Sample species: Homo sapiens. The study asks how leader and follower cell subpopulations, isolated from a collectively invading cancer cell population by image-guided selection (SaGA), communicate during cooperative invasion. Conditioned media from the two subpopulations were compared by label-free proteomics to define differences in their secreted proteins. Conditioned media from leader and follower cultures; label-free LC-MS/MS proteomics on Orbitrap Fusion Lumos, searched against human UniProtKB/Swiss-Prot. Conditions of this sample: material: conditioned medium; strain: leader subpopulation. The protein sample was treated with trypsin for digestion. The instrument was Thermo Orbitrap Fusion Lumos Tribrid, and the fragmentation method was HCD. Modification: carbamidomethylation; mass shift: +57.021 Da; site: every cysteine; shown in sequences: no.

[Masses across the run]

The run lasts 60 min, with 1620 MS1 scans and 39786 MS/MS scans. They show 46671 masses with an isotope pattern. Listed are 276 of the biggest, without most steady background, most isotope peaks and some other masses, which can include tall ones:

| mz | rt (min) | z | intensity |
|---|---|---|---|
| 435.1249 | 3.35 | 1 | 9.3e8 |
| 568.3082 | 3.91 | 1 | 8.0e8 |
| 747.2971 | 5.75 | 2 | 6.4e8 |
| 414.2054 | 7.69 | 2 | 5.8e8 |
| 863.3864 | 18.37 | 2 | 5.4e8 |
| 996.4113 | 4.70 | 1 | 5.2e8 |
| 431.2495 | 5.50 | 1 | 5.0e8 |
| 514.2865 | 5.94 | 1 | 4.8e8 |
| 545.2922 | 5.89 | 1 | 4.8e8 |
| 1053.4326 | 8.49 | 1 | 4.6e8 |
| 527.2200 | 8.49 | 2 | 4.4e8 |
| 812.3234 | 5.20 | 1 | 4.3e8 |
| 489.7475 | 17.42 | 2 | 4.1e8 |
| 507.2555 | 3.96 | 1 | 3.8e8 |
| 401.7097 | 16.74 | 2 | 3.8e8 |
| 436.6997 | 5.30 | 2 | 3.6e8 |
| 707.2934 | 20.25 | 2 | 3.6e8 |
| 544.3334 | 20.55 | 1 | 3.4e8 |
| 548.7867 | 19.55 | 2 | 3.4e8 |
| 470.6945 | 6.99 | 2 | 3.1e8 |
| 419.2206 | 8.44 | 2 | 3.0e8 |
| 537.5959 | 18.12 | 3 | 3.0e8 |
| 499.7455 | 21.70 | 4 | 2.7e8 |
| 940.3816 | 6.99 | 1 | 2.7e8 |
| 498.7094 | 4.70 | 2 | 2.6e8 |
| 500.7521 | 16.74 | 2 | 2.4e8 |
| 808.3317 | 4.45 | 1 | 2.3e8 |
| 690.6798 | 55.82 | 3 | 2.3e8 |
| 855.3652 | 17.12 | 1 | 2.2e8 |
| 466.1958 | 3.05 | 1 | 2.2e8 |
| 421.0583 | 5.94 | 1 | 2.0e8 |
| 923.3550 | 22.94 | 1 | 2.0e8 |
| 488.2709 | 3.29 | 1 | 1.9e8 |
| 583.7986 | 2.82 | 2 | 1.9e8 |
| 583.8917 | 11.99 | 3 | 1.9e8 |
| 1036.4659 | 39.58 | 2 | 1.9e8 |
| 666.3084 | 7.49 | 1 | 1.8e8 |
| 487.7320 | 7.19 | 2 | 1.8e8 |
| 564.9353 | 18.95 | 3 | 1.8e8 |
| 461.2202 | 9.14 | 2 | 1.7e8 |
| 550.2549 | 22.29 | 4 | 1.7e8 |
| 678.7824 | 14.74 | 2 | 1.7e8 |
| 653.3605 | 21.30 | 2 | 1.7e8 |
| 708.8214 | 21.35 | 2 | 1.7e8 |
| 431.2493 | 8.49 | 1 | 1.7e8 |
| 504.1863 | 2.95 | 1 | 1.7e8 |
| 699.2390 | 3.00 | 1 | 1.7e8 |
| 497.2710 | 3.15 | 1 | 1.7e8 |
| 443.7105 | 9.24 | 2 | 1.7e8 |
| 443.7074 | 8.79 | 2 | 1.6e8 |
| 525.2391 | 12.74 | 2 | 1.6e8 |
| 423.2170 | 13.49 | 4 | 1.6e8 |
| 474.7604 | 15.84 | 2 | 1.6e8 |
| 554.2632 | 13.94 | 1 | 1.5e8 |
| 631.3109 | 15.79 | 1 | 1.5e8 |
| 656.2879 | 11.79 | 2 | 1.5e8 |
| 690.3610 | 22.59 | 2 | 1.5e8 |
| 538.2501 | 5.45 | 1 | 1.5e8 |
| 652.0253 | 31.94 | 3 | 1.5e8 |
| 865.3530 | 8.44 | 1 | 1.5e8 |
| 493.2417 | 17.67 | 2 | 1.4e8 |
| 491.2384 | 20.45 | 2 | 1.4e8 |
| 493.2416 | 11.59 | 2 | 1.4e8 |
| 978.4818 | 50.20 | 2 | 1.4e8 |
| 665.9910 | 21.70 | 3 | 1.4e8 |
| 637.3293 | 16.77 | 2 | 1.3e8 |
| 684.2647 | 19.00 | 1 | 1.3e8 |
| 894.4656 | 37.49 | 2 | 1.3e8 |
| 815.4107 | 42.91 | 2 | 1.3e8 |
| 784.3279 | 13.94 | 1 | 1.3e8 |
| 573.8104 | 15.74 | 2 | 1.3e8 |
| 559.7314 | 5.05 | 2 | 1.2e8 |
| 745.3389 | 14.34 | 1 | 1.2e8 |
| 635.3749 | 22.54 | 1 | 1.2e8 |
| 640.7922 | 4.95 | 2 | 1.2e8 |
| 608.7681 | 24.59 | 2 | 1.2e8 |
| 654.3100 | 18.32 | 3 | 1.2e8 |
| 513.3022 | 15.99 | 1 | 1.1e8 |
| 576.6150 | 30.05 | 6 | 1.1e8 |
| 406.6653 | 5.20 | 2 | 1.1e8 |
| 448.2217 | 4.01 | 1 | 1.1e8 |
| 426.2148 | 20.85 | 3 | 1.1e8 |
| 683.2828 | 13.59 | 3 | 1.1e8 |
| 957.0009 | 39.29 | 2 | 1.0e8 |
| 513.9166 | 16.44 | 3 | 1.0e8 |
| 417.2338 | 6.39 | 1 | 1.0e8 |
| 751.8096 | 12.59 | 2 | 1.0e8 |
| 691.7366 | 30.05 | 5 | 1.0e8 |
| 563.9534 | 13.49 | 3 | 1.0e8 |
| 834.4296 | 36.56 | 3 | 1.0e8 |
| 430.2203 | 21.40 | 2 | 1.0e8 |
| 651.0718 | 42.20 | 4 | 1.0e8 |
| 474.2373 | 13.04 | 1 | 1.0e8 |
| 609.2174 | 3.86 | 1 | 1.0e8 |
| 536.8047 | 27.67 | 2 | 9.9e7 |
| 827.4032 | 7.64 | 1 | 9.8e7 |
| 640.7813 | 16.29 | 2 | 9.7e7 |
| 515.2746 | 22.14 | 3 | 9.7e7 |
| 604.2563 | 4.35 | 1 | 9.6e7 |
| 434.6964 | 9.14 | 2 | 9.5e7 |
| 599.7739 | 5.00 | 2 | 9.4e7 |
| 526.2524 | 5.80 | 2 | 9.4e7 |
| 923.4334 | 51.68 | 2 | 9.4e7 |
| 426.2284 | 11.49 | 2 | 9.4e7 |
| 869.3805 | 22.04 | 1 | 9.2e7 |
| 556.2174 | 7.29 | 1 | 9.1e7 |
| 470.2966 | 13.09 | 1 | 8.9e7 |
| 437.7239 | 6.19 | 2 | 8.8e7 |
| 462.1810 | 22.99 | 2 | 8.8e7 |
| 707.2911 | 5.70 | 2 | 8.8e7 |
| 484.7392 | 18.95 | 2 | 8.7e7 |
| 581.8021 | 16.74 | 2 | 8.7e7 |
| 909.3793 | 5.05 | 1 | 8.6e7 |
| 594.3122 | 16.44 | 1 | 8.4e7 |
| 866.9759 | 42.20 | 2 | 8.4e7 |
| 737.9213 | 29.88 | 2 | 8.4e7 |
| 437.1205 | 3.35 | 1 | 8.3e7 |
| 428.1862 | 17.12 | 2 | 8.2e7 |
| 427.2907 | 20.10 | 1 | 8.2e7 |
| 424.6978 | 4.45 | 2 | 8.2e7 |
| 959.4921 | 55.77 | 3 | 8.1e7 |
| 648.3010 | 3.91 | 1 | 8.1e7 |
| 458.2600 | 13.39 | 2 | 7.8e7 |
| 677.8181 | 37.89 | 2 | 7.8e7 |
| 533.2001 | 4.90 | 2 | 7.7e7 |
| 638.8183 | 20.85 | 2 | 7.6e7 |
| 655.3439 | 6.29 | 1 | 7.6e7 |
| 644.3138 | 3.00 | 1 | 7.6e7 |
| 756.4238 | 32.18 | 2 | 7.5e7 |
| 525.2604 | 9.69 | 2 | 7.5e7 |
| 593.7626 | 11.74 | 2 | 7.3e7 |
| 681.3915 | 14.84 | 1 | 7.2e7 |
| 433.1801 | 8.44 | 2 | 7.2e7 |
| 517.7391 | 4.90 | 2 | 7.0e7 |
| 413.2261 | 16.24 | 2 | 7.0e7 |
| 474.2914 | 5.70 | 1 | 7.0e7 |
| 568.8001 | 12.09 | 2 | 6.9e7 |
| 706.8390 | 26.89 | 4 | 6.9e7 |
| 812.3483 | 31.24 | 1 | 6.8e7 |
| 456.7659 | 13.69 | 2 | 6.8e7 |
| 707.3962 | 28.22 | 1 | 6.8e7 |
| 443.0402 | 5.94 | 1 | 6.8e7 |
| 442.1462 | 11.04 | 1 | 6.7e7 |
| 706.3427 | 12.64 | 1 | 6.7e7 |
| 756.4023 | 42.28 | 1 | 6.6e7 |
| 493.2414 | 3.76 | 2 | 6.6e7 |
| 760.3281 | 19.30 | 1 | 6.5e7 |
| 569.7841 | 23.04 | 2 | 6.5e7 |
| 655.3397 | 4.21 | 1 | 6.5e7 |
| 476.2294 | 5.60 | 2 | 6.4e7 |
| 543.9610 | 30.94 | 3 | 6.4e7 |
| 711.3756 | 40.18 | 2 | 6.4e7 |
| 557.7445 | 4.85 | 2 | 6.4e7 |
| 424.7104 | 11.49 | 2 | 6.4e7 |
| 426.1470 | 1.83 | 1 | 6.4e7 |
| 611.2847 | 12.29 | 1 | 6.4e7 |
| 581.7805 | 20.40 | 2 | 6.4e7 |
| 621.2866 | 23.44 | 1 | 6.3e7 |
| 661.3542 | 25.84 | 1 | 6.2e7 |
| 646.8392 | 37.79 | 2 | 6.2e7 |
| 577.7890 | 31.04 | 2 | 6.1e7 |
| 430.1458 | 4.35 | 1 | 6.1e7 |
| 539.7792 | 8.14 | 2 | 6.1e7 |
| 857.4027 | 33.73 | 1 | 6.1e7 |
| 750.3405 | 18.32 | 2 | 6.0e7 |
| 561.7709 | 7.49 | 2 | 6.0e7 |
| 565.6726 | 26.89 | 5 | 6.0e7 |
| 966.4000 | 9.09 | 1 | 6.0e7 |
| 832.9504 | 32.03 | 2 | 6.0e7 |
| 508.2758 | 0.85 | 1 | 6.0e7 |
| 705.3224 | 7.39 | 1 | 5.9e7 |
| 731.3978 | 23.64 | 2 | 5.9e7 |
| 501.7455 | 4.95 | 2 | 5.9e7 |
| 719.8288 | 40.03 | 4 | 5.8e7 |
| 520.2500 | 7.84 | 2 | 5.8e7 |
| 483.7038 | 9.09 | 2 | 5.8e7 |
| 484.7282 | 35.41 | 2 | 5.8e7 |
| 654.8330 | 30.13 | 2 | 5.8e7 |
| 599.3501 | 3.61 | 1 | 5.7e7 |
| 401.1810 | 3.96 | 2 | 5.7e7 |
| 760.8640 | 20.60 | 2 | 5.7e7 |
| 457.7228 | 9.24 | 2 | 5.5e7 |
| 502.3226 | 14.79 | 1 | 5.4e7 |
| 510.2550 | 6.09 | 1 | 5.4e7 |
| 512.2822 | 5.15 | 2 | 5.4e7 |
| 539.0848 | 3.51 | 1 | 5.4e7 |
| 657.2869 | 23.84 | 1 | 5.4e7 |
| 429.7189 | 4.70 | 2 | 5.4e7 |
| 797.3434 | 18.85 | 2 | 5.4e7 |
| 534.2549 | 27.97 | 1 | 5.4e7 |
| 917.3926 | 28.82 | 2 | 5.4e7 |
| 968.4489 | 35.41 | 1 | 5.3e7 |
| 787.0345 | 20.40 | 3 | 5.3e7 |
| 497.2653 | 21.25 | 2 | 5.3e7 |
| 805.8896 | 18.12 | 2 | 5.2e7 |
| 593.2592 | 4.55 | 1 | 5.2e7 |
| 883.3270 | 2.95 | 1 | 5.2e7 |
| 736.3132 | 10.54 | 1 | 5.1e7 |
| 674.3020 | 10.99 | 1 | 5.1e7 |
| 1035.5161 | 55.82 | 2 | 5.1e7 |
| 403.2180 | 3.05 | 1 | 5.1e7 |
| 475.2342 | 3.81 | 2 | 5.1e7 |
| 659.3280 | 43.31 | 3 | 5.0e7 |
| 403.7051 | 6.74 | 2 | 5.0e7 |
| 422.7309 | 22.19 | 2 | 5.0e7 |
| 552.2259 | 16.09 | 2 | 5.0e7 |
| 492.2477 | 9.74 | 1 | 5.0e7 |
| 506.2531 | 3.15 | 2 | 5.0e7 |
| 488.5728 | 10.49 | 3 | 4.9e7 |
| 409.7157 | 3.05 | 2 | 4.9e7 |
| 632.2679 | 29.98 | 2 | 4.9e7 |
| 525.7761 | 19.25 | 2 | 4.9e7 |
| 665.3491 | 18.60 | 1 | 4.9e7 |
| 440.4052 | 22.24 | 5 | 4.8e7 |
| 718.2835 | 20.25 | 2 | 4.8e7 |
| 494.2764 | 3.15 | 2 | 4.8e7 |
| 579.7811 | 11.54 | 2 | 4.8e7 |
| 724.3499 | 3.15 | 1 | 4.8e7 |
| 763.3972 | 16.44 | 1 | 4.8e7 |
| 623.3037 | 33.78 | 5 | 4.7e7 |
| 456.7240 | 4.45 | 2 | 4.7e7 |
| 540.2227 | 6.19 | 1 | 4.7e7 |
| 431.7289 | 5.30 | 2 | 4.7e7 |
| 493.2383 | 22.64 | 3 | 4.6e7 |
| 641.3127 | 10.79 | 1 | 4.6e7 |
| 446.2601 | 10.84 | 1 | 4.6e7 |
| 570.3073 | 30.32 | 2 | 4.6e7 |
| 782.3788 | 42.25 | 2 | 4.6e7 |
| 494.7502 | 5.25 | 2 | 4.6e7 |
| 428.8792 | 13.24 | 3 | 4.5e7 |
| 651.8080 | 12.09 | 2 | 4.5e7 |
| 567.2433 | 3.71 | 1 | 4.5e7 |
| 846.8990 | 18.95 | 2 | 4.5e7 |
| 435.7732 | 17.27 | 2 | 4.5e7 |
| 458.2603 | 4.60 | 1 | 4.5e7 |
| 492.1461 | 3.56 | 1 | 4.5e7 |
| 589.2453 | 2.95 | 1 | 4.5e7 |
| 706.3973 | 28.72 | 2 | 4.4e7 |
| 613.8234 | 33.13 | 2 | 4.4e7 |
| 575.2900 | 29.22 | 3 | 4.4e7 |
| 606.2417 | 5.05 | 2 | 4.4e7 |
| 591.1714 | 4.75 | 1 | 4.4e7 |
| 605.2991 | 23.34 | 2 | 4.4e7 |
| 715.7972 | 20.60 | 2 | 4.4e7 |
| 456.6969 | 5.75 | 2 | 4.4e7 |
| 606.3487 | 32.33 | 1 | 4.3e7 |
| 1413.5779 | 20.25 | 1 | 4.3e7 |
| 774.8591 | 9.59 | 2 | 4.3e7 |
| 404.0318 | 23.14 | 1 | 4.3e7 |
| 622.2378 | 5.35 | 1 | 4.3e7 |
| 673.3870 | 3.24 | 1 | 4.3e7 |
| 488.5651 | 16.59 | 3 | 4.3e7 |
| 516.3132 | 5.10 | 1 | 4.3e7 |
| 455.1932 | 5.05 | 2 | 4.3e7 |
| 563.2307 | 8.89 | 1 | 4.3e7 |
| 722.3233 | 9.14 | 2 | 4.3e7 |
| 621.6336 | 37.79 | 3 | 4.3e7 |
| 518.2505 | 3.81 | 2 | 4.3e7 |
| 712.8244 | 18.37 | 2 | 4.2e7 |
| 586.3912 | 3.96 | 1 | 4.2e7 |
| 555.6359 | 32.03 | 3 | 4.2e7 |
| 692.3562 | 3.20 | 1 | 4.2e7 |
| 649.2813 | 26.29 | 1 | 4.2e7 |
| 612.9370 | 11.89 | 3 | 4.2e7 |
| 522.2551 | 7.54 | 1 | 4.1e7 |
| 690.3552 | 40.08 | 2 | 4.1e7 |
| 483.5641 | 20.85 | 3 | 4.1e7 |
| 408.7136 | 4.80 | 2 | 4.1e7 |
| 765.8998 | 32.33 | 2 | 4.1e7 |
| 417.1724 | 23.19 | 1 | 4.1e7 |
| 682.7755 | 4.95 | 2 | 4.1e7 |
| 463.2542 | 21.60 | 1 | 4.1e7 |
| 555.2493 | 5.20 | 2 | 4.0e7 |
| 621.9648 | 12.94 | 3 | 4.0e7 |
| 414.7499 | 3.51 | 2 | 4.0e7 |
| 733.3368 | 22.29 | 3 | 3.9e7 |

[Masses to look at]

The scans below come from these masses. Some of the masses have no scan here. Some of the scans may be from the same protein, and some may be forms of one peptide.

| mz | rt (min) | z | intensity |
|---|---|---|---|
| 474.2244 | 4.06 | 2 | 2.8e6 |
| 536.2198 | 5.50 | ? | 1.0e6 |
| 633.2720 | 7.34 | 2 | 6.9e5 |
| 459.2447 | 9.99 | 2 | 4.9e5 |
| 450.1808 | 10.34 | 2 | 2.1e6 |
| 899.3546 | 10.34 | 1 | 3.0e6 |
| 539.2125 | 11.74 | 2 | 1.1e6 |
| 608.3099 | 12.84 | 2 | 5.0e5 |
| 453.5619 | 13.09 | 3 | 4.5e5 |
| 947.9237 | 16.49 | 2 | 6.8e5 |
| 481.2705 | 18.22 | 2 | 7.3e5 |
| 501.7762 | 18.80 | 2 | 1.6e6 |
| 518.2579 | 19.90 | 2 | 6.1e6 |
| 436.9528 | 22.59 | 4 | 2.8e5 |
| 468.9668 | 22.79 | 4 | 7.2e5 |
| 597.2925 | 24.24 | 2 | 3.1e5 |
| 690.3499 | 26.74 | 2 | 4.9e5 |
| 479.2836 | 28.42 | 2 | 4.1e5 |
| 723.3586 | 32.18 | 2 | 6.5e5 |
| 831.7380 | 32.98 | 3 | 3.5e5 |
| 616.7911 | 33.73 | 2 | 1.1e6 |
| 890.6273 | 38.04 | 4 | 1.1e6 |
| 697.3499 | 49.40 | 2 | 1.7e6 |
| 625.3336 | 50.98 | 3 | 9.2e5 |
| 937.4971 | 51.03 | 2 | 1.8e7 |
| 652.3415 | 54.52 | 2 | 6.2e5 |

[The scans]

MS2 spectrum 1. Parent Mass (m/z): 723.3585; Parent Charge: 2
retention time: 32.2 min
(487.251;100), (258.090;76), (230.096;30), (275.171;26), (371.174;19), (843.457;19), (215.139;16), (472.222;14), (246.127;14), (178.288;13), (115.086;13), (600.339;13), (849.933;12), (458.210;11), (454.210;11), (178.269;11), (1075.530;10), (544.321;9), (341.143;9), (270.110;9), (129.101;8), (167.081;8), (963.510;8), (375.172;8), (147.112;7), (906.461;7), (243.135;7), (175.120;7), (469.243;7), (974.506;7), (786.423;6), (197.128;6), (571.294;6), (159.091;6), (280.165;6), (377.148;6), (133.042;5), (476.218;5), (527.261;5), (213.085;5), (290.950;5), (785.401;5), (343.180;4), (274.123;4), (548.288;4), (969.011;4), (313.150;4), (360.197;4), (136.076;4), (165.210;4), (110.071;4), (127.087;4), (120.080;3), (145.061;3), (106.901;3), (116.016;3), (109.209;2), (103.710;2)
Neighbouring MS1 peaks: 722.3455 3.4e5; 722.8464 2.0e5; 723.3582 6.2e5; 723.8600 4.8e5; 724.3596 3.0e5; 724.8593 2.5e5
Leading candidate: PCITMGSVIPDGAK
How sure: 99%
Could also be: none
From: Protein jagged-1 (JAG1, P78504)
Ion assignments: y1-H2O at 129.101, imm(C(cam)) at 133.042, GS internal at 145.061, y1 at 147.112, IT-H2O internal at 197.128, PD internal at 213.085, IT internal at 215.139, a2 at 230.096, CI-CO internal at 246.127, b2 at 258.090, PDG internal at 270.110, CI internal at 274.123, y3 at 275.171, PDGA internal at 341.143, a3 at 343.180, b3 at 371.174, CIT internal at 375.172, TMGS internal at 377.148, b4-H2O at 454.210, y5-H2O at 469.243, b4 at 472.222, y5 at 487.251, y6 at 600.339, y9 at 843.457

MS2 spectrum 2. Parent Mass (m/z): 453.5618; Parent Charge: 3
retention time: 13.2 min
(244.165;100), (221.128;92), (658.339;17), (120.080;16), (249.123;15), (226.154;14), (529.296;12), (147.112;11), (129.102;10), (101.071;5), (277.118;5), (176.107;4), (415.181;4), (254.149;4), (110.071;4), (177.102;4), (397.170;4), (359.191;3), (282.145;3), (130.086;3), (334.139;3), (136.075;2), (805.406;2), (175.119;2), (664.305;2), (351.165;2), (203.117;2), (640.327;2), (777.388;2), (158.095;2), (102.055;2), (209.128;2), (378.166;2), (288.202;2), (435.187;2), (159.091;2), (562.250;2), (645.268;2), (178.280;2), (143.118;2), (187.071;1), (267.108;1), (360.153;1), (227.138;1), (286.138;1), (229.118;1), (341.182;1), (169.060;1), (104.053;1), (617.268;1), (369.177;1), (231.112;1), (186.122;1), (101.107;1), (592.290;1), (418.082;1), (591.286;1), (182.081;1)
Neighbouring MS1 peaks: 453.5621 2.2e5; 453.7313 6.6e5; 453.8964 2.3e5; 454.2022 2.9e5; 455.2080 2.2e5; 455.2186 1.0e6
Leading candidate: LTTEHICSELR
How sure: 60%
Could also be: none
From: Protein jagged-1 (JAG1, P78504), if the peptide is right
Ion assignments: imm(E) at 102.055, imm(H) at 110.071, y1 at 175.119, y3^2 at 209.128, y2 at 288.202, y5 at 664.305, y6 at 777.388

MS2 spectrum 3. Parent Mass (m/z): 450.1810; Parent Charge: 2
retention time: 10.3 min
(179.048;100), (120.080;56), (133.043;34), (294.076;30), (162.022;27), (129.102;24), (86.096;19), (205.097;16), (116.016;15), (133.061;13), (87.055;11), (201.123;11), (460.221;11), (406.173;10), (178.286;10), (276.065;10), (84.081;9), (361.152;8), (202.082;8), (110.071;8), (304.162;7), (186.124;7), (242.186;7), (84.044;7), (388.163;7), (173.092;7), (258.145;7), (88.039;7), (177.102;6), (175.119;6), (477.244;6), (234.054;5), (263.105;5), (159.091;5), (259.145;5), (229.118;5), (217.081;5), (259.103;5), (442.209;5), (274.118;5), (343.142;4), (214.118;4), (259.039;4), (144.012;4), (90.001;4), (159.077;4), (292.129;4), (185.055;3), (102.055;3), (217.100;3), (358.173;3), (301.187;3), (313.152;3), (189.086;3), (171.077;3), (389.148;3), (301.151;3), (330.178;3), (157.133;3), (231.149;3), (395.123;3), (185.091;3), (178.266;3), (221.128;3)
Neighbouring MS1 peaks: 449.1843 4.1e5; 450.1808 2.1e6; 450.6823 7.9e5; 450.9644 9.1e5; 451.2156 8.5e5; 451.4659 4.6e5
Leading candidate: NSKFEDC
How sure: 95%
Could also be: none
From: Vitamin D-binding protein (GC, P02774)
Ion assignments: imm(E-H2O) at 84.044, imm(K-NH3) at 84.081, a1 at 87.055, imm(D) at 88.039, imm(E) at 102.055, imm(F) at 120.080, imm(C(cam)) at 133.043, y1 at 179.048, b2-NH3 at 185.055, b2 at 202.082, y2-H2O at 276.065, y2 at 294.076, b3-NH3 at 313.152, b3 at 330.178, b4-NH3 at 460.221, b4 at 477.244

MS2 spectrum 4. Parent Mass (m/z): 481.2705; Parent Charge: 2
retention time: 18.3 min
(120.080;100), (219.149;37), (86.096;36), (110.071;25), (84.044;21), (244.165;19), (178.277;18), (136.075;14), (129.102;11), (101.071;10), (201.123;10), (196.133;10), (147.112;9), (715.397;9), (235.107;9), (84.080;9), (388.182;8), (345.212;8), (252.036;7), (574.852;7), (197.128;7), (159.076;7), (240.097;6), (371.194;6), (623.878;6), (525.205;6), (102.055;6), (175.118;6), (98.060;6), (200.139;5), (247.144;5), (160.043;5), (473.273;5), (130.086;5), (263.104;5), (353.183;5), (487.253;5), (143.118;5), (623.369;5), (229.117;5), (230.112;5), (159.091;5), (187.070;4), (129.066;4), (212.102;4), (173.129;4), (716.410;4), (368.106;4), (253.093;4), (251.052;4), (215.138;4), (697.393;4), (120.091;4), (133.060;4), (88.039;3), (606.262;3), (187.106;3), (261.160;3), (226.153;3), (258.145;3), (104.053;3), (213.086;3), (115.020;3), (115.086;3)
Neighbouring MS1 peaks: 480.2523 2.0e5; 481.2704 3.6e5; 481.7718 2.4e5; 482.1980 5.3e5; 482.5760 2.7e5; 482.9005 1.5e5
Leading candidate: FVEIQTPK
How sure: 75%
Could also be: none
From: Aspartate--tRNA ligase, cytoplasmic (DARS1, P14868), if the peptide is right
Ion assignments: imm(E-H2O) at 84.044, imm(K-NH3) at 84.080, imm(L/I) at 86.096, imm(Q) at 101.071, imm(E) at 102.055, imm(F) at 120.080, y1-H2O at 129.102, y1-NH3 at 130.086, y1 at 147.112, VE-CO internal at 201.123, QT-H2O internal at 212.102, a2 at 219.149, y2-H2O at 226.153, VE internal at 229.117, QT internal at 230.112, y2 at 244.165, b2 at 247.144, y3 at 345.212, EIQ-H2O internal at 353.183, EIQ internal at 371.194, y4 at 473.273, y6-H2O at 697.393, y6 at 715.397

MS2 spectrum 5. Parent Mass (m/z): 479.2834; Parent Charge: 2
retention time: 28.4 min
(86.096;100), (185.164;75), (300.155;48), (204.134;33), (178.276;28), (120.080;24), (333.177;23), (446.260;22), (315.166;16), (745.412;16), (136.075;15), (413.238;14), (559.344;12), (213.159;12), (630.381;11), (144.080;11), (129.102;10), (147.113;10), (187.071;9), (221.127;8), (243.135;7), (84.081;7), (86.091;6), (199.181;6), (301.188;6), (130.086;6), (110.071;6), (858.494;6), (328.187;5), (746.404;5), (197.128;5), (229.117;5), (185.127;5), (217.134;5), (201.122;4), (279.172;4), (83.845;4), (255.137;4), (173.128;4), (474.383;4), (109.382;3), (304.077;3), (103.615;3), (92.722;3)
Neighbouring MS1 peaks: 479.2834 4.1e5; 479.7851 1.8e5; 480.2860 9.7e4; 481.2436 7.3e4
Leading candidate: VLDALLEGK
How sure: 99%
Could also be: none
From: Microtubule-associated protein 1B (MAP1B, P46821) (or a close relative)
Ion assignments: imm(K-NH3) at 84.081, imm(L/I) at 86.096, y1-H2O at 129.102, y1-NH3 at 130.086, y1 at 147.113, AL internal at 185.127, a2 at 185.164, DA internal at 187.071, LD-CO internal at 201.122, y2 at 204.134, b2 at 213.159, LD internal at 229.117, LE internal at 243.135, LDA internal at 300.155, y3-H2O at 315.166, b3 at 328.187, y3 at 333.177, LDAL internal at 413.238, y4 at 446.260, y5 at 559.344, y6 at 630.381, y7 at 745.412, y8 at 858.494

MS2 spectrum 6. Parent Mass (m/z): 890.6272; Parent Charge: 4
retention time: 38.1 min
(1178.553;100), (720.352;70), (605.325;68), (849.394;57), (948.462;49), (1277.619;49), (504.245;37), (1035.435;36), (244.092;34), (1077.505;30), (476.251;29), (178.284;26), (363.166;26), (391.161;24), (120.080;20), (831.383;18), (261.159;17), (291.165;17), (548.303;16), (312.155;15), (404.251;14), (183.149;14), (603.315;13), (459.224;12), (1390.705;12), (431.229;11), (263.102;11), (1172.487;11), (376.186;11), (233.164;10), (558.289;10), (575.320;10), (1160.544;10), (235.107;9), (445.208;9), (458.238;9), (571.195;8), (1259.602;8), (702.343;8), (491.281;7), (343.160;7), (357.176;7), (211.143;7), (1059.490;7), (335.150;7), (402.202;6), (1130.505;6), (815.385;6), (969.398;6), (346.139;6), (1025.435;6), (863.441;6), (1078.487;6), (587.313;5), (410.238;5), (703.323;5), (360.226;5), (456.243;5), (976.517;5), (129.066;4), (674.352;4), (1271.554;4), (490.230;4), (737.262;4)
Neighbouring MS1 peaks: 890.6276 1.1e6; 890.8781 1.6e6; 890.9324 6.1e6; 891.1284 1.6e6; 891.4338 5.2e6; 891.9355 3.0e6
Leading candidate: GHSECPSGQSCIPILDDQCFVHPCTGVGECR
How sure: 60%
Could also be: none
From: Protein jagged-1 (JAG1, P78504), if the peptide is right
Ion assignments: imm(F) at 120.080, y2 at 335.150, b5 at 571.195, b7-H2O at 737.262, y17^2 at 1025.435, y9 at 1035.435, y19^2 at 1130.505, y10 at 1172.487, y11 at 1271.554

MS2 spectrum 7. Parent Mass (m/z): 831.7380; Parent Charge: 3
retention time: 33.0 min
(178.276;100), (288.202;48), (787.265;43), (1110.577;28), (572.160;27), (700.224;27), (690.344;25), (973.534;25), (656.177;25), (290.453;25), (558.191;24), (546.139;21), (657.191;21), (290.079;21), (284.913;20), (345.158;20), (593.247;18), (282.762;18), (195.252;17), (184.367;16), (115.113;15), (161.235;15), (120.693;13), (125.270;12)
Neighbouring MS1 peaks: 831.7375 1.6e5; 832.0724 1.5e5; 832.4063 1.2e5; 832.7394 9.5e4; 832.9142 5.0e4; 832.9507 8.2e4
Leading candidate: IACEPSPSANNEIHVAISAEDIR
How sure: 60%
Could also be: none
From: Protein jagged-1 (JAG1, P78504), if the peptide is right
Ion assignments: y2 at 288.202, b3 at 345.158, y6 at 690.344, y9 at 973.534, y10 at 1110.577

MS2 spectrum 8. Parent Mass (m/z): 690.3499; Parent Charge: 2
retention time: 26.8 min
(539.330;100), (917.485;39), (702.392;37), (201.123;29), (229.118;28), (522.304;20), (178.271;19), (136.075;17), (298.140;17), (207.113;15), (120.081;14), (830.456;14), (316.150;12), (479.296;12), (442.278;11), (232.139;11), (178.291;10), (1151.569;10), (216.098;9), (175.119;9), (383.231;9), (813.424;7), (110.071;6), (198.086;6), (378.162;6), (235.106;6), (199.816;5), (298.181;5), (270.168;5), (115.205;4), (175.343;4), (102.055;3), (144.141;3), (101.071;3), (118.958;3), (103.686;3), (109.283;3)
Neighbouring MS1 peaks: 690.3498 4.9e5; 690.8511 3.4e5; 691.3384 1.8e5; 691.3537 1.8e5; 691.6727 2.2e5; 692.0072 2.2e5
Leading candidate: VESFSQYPPLGR
How sure: 99%
Could also be: none
From: Elongation factor 1-alpha 2 (EEF1A2, Q05639)
Ion assignments: imm(Q) at 101.071, imm(E) at 102.055, imm(F) at 120.081, imm(Y) at 136.075, y1 at 175.119, SQ-H2O internal at 198.086, a2 at 201.123, SF-CO internal at 207.113, SQ internal at 216.098, b2 at 229.118, y2 at 232.139, SF internal at 235.106, b3-H2O at 298.140, b3 at 316.150, y4 at 442.278, y5-NH3 at 522.304, y5 at 539.330, y6 at 702.392, y7-NH3 at 813.424, y7 at 830.456, y8 at 917.485

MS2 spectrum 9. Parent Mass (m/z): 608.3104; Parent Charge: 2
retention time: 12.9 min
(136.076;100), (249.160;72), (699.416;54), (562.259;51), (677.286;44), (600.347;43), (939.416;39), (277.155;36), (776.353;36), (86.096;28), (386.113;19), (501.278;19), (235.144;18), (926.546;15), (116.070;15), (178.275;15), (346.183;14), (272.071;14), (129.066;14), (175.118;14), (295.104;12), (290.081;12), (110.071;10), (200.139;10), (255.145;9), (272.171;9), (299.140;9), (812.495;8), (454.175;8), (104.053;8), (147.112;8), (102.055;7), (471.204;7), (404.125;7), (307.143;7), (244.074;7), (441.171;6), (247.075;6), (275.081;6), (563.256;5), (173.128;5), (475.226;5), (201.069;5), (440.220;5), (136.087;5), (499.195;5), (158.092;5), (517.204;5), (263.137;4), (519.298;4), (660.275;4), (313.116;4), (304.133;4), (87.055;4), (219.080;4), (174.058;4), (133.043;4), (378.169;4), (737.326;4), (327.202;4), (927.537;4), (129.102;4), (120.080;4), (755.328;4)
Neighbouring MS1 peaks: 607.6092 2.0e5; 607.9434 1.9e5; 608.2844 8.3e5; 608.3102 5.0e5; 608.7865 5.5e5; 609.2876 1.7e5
Leading candidate: ECNIVVTQPR
How sure: 99%
Could also be: none
From: ATP-dependent RNA helicase A (DHX9, Q08211)
Ion assignments: imm(L/I) at 86.096, imm(N) at 87.055, a1 at 102.055, imm(C(cam)) at 133.043, y1-NH3 at 158.092, y1 at 175.118, y2-NH3 at 255.145, b2-H2O at 272.071, y2 at 272.171, b2 at 290.081, NIV internal at 327.202, b3-H2O at 386.113, b3 at 404.125, b4-H2O at 499.195, y4 at 501.278, b4 at 517.204, y5 at 600.347, y6 at 699.416, y7 at 812.495, y8 at 926.546

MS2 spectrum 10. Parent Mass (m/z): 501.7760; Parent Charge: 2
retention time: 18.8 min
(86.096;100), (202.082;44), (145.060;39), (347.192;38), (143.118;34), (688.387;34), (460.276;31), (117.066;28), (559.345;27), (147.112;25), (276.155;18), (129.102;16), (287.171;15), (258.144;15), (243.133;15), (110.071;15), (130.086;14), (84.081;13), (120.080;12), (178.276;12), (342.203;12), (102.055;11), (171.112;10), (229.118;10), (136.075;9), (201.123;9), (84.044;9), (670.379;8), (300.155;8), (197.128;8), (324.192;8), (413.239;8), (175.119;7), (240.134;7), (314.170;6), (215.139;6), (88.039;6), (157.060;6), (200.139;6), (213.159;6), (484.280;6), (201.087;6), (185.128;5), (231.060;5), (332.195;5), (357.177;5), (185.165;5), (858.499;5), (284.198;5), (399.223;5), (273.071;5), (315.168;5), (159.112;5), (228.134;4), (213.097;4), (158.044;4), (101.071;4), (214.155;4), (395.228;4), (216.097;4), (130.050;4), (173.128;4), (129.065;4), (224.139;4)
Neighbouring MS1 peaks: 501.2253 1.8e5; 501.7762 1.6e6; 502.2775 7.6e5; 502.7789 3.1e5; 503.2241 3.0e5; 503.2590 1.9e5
Leading candidate: SGGLEVLAEK
How sure: 99%
Could also be: none
From: Acidic leucine-rich nuclear phosphoprotein 32 family member A (ANP32A, P39687) (or a close relative)
Ion assignments: imm(E-H2O) at 84.044, imm(K-NH3) at 84.081, imm(L/I) at 86.096, imm(E) at 102.055, a2 at 117.066, y1-H2O at 129.102, y1-NH3 at 130.086, GL-CO internal at 143.118, b2 at 145.060, y1 at 147.112, GL internal at 171.112, LA internal at 185.128, VL-CO internal at 185.165, AE internal at 201.087, EV-CO internal at 201.123, b3 at 202.082, VL internal at 213.159, LE-CO internal at 215.139, GGL internal at 228.134, EV internal at 229.118, LE internal at 243.133, y2-H2O at 258.144, y2 at 276.155, VLA internal at 284.198, a4 at 287.171, GLE internal at 300.155, LAE internal at 314.170, b4 at 315.168, LEV-H2O internal at 324.192, LEV internal at 342.203, y3 at 347.192, GGLE internal at 357.177, GLEV internal at 399.223, EVLA internal at 413.239, y4 at 460.276, y5 at 559.345, y6-H2O at 670.379, y6 at 688.387, y8 at 858.499

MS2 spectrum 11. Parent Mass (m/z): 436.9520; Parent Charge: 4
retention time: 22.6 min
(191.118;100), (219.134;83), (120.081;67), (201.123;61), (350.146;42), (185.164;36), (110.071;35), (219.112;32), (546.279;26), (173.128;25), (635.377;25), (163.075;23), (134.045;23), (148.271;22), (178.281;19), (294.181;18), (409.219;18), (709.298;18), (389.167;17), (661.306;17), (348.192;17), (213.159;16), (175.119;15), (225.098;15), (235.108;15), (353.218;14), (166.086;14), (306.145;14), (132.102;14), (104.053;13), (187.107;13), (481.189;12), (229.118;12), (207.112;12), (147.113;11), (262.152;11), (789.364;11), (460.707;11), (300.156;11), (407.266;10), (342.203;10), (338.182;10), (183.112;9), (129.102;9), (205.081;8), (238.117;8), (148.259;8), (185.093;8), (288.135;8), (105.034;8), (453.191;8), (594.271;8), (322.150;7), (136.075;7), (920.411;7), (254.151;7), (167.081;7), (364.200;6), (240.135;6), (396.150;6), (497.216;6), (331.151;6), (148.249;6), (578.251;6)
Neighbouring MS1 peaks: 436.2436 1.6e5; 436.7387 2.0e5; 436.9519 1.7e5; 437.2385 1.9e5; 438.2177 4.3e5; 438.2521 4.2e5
Leading candidate: QTHMLDVMQDHFSR
How sure: 99%
Could also be: none
From: Clusterin (CLU, P10909)
Ion assignments: imm(M) at 104.053, imm(H) at 110.071, imm(F) at 120.081, y1 at 175.119, y2 at 262.152, y5-H2O^2 at 322.150, b3-NH3 at 350.146, y3 at 409.219, y7^2 at 460.707, b4-NH3 at 481.189, HMLD internal at 497.216, y4 at 546.279, b5-NH3 at 594.271, y5 at 661.306, b6-NH3 at 709.298, y6 at 789.364, y7 at 920.411

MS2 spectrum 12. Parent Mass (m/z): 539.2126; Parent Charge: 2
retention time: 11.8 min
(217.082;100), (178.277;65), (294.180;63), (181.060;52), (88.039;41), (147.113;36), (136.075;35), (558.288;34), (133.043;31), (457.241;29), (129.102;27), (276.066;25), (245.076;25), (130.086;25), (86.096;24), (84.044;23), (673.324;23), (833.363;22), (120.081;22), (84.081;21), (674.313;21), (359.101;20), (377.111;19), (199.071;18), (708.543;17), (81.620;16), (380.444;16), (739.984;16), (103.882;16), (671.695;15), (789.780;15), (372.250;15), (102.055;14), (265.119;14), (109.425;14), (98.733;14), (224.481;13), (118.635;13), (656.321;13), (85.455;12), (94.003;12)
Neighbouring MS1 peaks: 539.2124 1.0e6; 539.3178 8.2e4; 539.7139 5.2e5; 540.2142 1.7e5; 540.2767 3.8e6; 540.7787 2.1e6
Leading candidate: DECDTYFK
How sure: 99%
Could also be: none
From: Protein jagged-1 (JAG1, P78504)
Ion assignments: imm(E-H2O) at 84.044, imm(K-NH3) at 84.081, a1 at 88.039, imm(E) at 102.055, imm(F) at 120.081, y1-H2O at 129.102, y1-NH3 at 130.086, imm(C(cam)) at 133.043, imm(Y) at 136.075, y1 at 147.113, a2 at 217.082, b2 at 245.076, TY internal at 265.119, CD internal at 276.066, y2 at 294.180, a3 at 377.111, y3 at 457.241, y4 at 558.288, y5 at 673.324, y6 at 833.363

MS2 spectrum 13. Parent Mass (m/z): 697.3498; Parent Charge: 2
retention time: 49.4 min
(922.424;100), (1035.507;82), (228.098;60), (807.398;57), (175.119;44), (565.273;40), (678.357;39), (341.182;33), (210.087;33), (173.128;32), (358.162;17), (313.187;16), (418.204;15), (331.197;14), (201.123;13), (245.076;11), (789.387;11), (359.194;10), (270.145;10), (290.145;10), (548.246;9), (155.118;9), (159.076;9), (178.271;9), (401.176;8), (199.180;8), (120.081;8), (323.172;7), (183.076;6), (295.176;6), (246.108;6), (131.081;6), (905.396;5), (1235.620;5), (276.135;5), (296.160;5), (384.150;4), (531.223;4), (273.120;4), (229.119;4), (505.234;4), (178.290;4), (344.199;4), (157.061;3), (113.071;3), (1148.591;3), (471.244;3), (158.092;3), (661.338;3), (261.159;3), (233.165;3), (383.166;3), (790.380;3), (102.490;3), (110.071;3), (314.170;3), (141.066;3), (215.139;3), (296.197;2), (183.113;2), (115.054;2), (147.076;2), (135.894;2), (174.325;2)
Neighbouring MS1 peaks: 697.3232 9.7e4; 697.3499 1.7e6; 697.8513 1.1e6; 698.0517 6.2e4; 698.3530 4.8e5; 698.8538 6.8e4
Leading candidate: ASSIIDELFQDR
How sure: 99%
Could also be: none
From: Clusterin (CLU, P10909)
Ion assignments: imm(F) at 120.081, a2 at 131.081, b2-H2O at 141.066, y1-NH3 at 158.092, b2 at 159.076, SI-CO internal at 173.128, y1 at 175.119, SI-H2O internal at 183.113, SI internal at 201.123, b3-H2O at 228.098, ID internal at 229.119, LF-CO internal at 233.165, DE internal at 245.076, b3 at 246.108, LF internal at 261.159, y2-NH3 at 273.120, FQ internal at 276.135, y2 at 290.145, a4 at 331.197, b4-H2O at 341.182, IDE internal at 358.162, b4 at 359.194, y3-NH3 at 401.176, y3 at 418.204, IIDE internal at 471.244, y4-NH3 at 548.246, y4 at 565.273, y5 at 678.357, y6-H2O at 789.387, y6-NH3 at 790.380, y6 at 807.398, y7-NH3 at 905.396, y7 at 922.424, y8 at 1035.507, y9 at 1148.591, y10 at 1235.620

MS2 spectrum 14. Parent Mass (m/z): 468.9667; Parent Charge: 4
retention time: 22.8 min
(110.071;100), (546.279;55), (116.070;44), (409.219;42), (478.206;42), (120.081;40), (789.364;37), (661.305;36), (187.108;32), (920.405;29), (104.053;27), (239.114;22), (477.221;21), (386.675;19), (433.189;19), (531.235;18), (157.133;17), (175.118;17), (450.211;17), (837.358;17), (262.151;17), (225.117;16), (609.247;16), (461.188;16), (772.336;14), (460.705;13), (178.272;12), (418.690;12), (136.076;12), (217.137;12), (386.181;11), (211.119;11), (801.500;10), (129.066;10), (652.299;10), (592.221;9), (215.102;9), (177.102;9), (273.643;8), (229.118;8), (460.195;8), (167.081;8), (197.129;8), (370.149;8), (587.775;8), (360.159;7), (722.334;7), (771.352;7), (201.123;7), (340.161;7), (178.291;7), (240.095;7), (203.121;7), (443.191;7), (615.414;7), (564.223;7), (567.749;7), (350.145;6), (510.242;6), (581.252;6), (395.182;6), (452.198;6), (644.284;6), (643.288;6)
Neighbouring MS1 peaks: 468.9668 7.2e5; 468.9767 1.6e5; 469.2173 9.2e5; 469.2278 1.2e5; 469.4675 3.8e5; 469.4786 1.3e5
Against scan 11, this peptide measures about 128.06 Da heavier. Recurring here: that scan's y1, y2, y3, y4, y5, y6, y7 and y7^2.
Leading candidate: QQTHMLDVMQDHFSR
How sure: 99%
Could also be: none
From: Clusterin (CLU, P10909)
Ion assignments: imm(M) at 104.053, imm(H) at 110.071, imm(F) at 120.081, y1 at 175.118, DV-CO internal at 187.108, LD-CO internal at 201.123, DV internal at 215.102, LD internal at 229.118, b2-H2O at 239.114, b2-NH3 at 240.095, y2 at 262.151, y4^2 at 273.643, b3-H2O at 340.161, MLD internal at 360.159, y6-H2O^2 at 386.181, y6-NH3^2 at 386.675, y6^2 at 395.182, y3 at 409.219, b7-H2O^2 at 418.690, y7-NH3^2 at 452.198, y7^2 at 460.705, b4-NH3 at 478.206, y8^2 at 510.242, y4 at 546.279, y9^2 at 567.749, b5-NH3 at 609.247, y5-NH3 at 644.284, y5 at 661.305, b6-NH3 at 722.334, y6-H2O at 771.352, y6-NH3 at 772.336, y6 at 789.364, b7-NH3 at 837.358, y7 at 920.405

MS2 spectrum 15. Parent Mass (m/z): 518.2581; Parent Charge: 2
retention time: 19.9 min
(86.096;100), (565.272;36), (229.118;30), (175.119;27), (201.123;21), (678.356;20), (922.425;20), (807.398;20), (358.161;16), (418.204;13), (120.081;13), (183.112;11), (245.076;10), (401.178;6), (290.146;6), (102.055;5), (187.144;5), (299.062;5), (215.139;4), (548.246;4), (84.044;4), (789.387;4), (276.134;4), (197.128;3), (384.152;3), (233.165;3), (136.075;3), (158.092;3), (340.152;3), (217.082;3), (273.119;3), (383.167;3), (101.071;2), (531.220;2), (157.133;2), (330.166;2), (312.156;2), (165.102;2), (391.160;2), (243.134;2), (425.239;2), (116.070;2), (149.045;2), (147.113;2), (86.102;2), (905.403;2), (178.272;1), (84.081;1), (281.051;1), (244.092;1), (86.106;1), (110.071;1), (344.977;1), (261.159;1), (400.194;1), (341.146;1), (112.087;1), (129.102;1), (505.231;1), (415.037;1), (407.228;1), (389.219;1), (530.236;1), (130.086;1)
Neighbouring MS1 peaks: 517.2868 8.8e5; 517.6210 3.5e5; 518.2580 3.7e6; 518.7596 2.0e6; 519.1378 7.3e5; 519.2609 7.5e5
Against scan 13, the neutral mass is about 358.18 Da lighter. Shared peaks include scan 13's y1, y2, y3, y4, y5, y6 and y7.
Leading candidate: IDELFQDR
How sure: 99%
Could also be: none
From: Clusterin (CLU, P10909)
Ion assignments: imm(E-H2O) at 84.044, imm(L/I) at 86.096, imm(Q) at 101.071, imm(E) at 102.055, imm(R-NH3) at 112.087, imm(F) at 120.081, y1-NH3 at 158.092, y1 at 175.119, a2 at 201.123, EL-CO internal at 215.139, DE-CO internal at 217.082, b2 at 229.118, LF-CO internal at 233.165, EL internal at 243.134, QD internal at 244.092, DE internal at 245.076, LF internal at 261.159, y2-NH3 at 273.119, FQ internal at 276.134, y2 at 290.146, a3 at 330.166, b3-H2O at 340.152, b3 at 358.161, LFQ internal at 389.219, FQD internal at 391.160, y3-H2O at 400.194, y3-NH3 at 401.178, y3 at 418.204, DELF internal at 505.231, y4-NH3 at 548.246, y4 at 565.272, y5 at 678.356, y6-H2O at 789.387, y6 at 807.398, y7-NH3 at 905.403, y7 at 922.425

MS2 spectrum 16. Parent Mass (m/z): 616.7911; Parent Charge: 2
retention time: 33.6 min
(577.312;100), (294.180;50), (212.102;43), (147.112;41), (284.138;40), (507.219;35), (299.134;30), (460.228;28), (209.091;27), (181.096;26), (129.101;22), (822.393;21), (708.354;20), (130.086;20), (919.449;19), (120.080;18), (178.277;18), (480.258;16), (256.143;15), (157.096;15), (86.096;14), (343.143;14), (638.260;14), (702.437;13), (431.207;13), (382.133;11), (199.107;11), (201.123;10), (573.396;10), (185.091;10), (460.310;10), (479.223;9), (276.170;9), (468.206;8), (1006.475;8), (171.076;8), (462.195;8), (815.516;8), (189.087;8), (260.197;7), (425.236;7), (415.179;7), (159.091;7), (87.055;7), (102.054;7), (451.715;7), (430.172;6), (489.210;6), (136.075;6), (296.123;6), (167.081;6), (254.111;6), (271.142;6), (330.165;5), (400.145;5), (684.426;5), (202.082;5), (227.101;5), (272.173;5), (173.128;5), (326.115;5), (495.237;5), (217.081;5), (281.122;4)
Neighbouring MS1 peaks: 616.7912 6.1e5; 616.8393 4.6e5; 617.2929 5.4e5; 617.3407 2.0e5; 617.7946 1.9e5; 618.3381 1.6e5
Leading candidate: EPSPNMPWFK
How sure: 99%
Could also be: none
From: Elongation factor 1-alpha 2 (EEF1A2, Q05639)
Ion assignments: imm(N) at 87.055, a1 at 102.054, imm(F) at 120.080, y1-H2O at 129.101, y1-NH3 at 130.086, y1 at 147.112, PS-CO internal at 157.096, imm(W) at 159.091, PS-H2O internal at 167.081, PS internal at 185.091, a2 at 199.107, b2-H2O at 209.091, PN internal at 212.102, b2 at 227.101, PW-CO internal at 256.143, y2-H2O at 276.170, SPN-H2O internal at 281.122, PW internal at 284.138, y2 at 294.180, b3-H2O at 296.123, SPN internal at 299.134, PNM internal at 343.143, MPW internal at 415.179, SPNM internal at 430.172, PWF internal at 431.207, y7-NH3^2 at 451.715, y7^2 at 460.228, y3 at 480.258, b5-H2O at 507.219, y4 at 577.312, b6-H2O at 638.260, y5 at 708.354, y6 at 822.393, y7 at 919.449, y8 at 1006.475

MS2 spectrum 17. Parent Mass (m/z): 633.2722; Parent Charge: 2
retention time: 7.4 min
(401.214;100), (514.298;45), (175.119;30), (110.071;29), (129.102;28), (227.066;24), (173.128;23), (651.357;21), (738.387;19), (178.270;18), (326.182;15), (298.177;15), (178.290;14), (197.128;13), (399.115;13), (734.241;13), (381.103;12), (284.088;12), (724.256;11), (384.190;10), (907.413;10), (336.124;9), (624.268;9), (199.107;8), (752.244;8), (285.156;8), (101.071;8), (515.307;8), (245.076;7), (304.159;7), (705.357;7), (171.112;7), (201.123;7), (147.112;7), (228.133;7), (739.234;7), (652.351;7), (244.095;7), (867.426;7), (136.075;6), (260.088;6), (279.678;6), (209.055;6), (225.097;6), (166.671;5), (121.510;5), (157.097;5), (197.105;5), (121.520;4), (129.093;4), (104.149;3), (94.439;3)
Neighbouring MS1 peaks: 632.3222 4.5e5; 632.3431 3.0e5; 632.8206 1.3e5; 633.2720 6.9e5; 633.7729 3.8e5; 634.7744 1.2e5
Leading candidate: EN[-17.0265]GDESHLPER
How sure: 75%
Could also be: none
From: Secretogranin-2 (SCG2, P13521), if the peptide is right
Ion assignments: imm(H) at 110.071, y1 at 175.119, SH-CO internal at 197.105, b2-H2O at 209.055, SH internal at 225.097, b2 at 227.066, DE internal at 245.076, b3 at 284.088, y2 at 304.159, y5^2 at 326.182, b4-H2O at 381.103, y3-NH3 at 384.190, b4 at 399.115, y3 at 401.214, y4 at 514.298, precursor-H2O^2 at 624.268, y5 at 651.357, a7 at 724.256, b7-H2O at 734.241, y6 at 738.387, b7 at 752.244, y7 at 867.426

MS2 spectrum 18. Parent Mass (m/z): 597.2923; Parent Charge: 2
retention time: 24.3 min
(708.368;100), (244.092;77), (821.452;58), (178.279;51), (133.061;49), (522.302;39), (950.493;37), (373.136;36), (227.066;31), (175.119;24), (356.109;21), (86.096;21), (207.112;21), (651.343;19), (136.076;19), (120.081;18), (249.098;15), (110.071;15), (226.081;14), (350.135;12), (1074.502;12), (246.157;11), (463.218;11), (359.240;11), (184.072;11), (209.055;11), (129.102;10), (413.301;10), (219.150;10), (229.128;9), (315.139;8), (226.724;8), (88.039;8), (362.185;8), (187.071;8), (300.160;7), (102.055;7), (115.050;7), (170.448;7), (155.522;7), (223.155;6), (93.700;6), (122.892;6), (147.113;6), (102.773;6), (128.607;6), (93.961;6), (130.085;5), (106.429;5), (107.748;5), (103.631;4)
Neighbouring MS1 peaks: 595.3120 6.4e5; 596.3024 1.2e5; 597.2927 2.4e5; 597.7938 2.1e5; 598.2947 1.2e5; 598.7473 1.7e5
Leading candidate: DQELGEYLAR
How sure: 99%
Could also be: none
From: Secretogranin-2 (SCG2, P13521)
Ion assignments: imm(L/I) at 86.096, a1 at 88.039, imm(E) at 102.055, imm(Y) at 136.076, y1 at 175.119, GE internal at 187.071, b2-H2O at 226.081, b2-NH3 at 227.066, y2-NH3 at 229.128, b2 at 244.092, y2 at 246.157, GEY internal at 350.135, b3-NH3 at 356.109, y3 at 359.240, b3 at 373.136, LGEY internal at 463.218, y4 at 522.302, y5 at 651.343, y6 at 708.368, y7 at 821.452, y8 at 950.493

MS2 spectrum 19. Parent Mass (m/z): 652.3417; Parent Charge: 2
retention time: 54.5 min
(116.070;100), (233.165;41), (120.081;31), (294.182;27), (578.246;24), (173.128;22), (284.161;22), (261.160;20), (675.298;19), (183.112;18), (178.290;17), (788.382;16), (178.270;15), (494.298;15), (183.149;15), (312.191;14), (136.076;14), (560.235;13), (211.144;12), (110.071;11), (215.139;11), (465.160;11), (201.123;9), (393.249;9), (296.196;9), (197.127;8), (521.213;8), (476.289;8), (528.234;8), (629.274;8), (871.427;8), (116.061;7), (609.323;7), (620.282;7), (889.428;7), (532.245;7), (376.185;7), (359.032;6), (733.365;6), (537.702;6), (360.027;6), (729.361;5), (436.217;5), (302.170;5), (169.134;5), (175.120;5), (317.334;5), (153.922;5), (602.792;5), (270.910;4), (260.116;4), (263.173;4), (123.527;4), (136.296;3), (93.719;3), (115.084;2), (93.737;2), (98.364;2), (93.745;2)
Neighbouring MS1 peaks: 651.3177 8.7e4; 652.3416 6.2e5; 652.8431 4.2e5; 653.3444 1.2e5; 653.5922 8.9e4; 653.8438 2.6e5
Leading candidate: LFDSDPITVTVP
How sure: 99%
Could also be: none
From: Clusterin (CLU, P10909)
Ion assignments: y1 at 116.070, imm(F) at 120.081, TV-CO internal at 173.128, TV-H2O internal at 183.112, PI-CO internal at 183.149, y2-H2O at 197.127, TV internal at 201.123, PI internal at 211.144, y2 at 215.139, a2 at 233.165, b2 at 261.160, TVT-H2O internal at 284.161, PIT-H2O internal at 294.182, TVT internal at 302.170, PIT internal at 312.191, b3 at 376.185, FDSD internal at 465.160, b5-H2O at 560.235, b5 at 578.246, b6 at 675.298, b7 at 788.382, b8-H2O at 871.427, b8 at 889.428

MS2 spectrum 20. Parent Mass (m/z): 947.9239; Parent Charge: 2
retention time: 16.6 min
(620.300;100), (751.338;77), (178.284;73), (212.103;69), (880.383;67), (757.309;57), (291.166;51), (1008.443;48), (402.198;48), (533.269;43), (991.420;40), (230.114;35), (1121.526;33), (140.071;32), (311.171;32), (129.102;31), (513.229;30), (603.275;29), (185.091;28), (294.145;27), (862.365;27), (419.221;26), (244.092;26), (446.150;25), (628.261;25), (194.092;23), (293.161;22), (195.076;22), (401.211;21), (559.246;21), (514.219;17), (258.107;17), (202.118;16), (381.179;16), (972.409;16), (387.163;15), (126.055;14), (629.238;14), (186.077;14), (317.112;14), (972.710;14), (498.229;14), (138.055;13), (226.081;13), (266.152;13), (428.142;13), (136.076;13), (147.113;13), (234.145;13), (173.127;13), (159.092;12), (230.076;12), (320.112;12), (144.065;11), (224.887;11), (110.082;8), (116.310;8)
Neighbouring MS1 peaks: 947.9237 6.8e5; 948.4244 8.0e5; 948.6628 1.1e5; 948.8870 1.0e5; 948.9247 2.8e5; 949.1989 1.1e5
Leading candidate: QTVSDNELQEMSNQGSK
How sure: 99%
Could also be: none
From: Clusterin (CLU, P10909)
Ion assignments: y1-H2O at 129.102, y1 at 147.113, a2 at 202.118, b2-H2O at 212.103, NE-H2O internal at 226.081, DN internal at 230.076, b2 at 230.114, y2 at 234.145, NE internal at 244.092, QE internal at 258.107, y3 at 291.166, b3-H2O at 311.171, SDN internal at 317.112, SNQG internal at 387.163, y4-H2O at 401.211, y4-NH3 at 402.198, y4 at 419.221, SDNE internal at 446.150, b5-H2O at 513.229, b5-NH3 at 514.219, y5 at 533.269, y6-NH3 at 603.275, y6 at 620.300, b6-NH3 at 628.261, y7 at 751.338, y8-H2O at 862.365, y8 at 880.383, y9-NH3 at 991.420, y9 at 1008.443, y10 at 1121.526

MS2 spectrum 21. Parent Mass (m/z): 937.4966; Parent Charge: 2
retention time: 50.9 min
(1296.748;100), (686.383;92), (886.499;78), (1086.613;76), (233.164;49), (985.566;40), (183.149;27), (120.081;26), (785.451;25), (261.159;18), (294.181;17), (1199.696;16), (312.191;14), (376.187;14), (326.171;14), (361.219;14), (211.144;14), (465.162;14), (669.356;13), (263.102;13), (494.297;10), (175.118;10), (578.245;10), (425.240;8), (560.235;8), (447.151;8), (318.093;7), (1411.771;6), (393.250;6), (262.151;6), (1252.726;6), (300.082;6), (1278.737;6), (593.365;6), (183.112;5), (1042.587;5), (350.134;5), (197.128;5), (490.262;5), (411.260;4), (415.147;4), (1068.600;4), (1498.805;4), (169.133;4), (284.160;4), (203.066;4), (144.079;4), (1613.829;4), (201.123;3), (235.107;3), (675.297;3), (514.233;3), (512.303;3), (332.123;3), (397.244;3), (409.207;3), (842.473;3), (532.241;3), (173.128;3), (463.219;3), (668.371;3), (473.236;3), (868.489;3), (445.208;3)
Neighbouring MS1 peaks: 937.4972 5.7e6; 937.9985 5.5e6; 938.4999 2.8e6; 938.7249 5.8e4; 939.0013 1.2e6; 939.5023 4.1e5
Relative to scan 19, this peptide measures about 570.31 Da heavier. The peaks in common include scan 19's b2, b3, b5 and b6. Moved by the same mass: scan 19's y1 to 686.383 (y6 here), y2 to 785.451 (y7 here).
Leading candidate: LFDSDPITVTVPVEVSR
How sure: 99%
Could also be: none
From: Clusterin (CLU, P10909)
Ion assignments: imm(F) at 120.081, VP-CO internal at 169.133, TV-CO internal at 173.128, y1 at 175.118, TV-H2O internal at 183.112, PI-CO internal at 183.149, VP internal at 197.128, TV internal at 201.123, DS internal at 203.066, PI internal at 211.144, a2 at 233.164, FD-CO internal at 235.107, b2 at 261.159, y2 at 262.151, FD internal at 263.102, PIT-H2O internal at 294.181, DSD-H2O internal at 300.082, PIT internal at 312.191, DSD internal at 318.093, DPI internal at 326.171, FDS-H2O internal at 332.123, FDS internal at 350.134, y3 at 361.219, b3 at 376.187, VTVP internal at 397.244, PITV internal at 411.260, DSDP internal at 415.147, VPVE internal at 425.240, b4-H2O at 445.208, b4 at 463.219, FDSD internal at 465.162, y4-NH3 at 473.236, y4 at 490.262, PITVT internal at 512.303, b5-H2O at 560.235, b5 at 578.245, y6-H2O at 668.371, y6-NH3 at 669.356, b6 at 675.297, y6 at 686.383, y7 at 785.451, y8-H2O at 868.489, y8 at 886.499, y9 at 985.566, y10-H2O at 1068.600, y10 at 1086.613, y11 at 1199.696, y12-H2O at 1278.737, y12 at 1296.748, y13 at 1411.771, y14 at 1498.805, y15 at 1613.829

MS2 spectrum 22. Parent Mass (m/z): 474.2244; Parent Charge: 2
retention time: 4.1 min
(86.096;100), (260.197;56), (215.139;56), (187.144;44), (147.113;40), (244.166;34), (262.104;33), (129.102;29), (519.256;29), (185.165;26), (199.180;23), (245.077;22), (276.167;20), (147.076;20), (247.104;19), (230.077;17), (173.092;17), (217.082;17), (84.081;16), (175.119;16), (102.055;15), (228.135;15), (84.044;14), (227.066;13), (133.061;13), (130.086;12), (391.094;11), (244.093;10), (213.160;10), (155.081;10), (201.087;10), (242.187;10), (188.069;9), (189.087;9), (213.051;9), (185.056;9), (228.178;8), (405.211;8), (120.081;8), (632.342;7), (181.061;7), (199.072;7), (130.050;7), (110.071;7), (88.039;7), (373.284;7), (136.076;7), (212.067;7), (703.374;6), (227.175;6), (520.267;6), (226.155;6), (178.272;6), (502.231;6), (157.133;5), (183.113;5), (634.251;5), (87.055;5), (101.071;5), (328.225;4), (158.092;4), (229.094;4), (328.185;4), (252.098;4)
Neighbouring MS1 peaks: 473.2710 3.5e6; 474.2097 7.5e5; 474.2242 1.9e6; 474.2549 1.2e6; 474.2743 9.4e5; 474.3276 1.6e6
Leading candidate: EDALNETR
How sure: 99%
Could also be: none
From: Clusterin (CLU, P10909)
Ion assignments: imm(E-H2O) at 84.044, imm(L/I) at 86.096, imm(N) at 87.055, imm(D) at 88.039, a1 at 102.055, y1-NH3 at 158.092, y1 at 175.119, a2 at 217.082, b2-H2O at 227.066, b2 at 245.077, y2 at 276.167, y3 at 405.211, y4-NH3 at 502.231, y4 at 519.256, y5 at 632.342, y6 at 703.374

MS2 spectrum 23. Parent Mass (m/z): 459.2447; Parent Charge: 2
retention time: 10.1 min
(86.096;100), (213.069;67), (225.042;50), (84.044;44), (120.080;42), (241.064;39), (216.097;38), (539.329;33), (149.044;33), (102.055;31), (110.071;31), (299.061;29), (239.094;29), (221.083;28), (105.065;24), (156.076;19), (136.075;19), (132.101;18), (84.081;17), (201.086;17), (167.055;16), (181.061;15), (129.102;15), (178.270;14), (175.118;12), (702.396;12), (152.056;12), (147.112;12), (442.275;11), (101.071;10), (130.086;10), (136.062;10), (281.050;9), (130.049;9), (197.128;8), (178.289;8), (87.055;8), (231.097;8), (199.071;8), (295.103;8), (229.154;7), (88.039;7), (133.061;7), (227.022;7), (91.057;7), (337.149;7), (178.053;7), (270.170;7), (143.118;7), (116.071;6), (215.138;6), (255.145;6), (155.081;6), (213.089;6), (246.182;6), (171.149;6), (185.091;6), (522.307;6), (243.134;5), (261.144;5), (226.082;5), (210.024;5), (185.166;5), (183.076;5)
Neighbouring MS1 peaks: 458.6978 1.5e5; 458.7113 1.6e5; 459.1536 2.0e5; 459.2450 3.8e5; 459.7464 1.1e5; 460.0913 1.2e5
Compared with scan 8, this peptide measures about 462.21 Da lighter. The peaks in common include that scan's y1, y4, y5 and y6.
Leading candidate: SQYPPLGR
How sure: 55%
Could also be: none
From: Elongation factor 1-alpha 2 (EEF1A2, Q05639), if the peptide is right
Ion assignments: imm(Q-NH3) at 84.044, imm(L/I) at 86.096, imm(Q) at 101.071, imm(Y) at 136.075, y1 at 175.118, b2-NH3 at 199.071, b2 at 216.097, y5^2 at 270.170, y4 at 442.275, y5-NH3 at 522.307, y5 at 539.329, y6 at 702.396

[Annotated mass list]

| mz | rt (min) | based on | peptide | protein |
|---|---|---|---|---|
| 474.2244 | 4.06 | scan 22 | EDALNETR | CLU |
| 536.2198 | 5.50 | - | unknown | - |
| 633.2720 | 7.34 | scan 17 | EN[-17.0265]GDESHLPER (uncertain) | SCG2, if the peptide is right |
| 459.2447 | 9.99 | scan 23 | SQYPPLGR (uncertain) | EEF1A2, if the peptide is right |
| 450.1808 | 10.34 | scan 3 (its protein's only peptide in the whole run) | NSKFEDC | GC (rests on one peptide) |
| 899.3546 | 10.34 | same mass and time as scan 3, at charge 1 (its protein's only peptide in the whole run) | NSKFEDC | GC (rests on one peptide) |
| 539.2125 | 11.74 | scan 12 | DECDTYFK | JAG1 |
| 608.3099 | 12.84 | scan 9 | ECNIVVTQPR | DHX9 |
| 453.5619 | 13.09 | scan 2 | LTTEHICSELR (uncertain) | JAG1, if the peptide is right |
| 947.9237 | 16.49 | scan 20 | QTVSDNELQEMSNQGSK | CLU |
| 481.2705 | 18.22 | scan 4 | FVEIQTPK (uncertain) | DARS1, if the peptide is right |
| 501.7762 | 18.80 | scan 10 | SGGLEVLAEK | ANP32A (or a close relative) |
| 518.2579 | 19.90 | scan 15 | IDELFQDR | CLU |
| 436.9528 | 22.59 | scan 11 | QTHMLDVMQDHFSR | CLU |
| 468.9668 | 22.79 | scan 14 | QQTHMLDVMQDHFSR | CLU |
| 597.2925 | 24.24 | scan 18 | DQELGEYLAR | SCG2 |
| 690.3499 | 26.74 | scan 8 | VESFSQYPPLGR | EEF1A2 |
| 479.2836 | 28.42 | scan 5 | VLDALLEGK | MAP1B (or a close relative) |
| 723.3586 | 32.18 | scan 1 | PCITMGSVIPDGAK | JAG1 |
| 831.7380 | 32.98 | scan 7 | IACEPSPSANNEIHVAISAEDIR (uncertain) | JAG1, if the peptide is right |
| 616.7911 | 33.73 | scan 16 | EPSPNMPWFK | EEF1A2 |
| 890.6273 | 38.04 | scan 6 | GHSECPSGQSCIPILDDQCFVHPCTGVGECR (uncertain) | JAG1, if the peptide is right |
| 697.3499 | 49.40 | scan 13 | ASSIIDELFQDR | CLU |
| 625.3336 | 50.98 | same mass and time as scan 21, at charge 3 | LFDSDPITVTVPVEVSR | CLU |
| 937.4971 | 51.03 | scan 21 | LFDSDPITVTVPVEVSR | CLU |
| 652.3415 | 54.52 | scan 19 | LFDSDPITVTVP | CLU |

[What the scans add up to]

- Scans 1 and 12: 2 peptides of Protein jagged-1 (JAG1, P78504). These scans cover residues 69-76 and 862-875 of its 1218 residues. Scans 2, 6 and 7 may belong here too.
- Scans 8 and 16: 2 peptides of Elongation factor 1-alpha 2 (EEF1A2, Q05639). These scans cover residues 203-212 and 412-423 of its 463 residues. Scan 23 may belong here too.
- Scans 11, 13, 14, 15, 19, 20, 21 and 22: 8 peptides of Clusterin (CLU, P10909). These scans cover residues 24-40, 82-89, 168-194 and 409-425 of its 449 residues.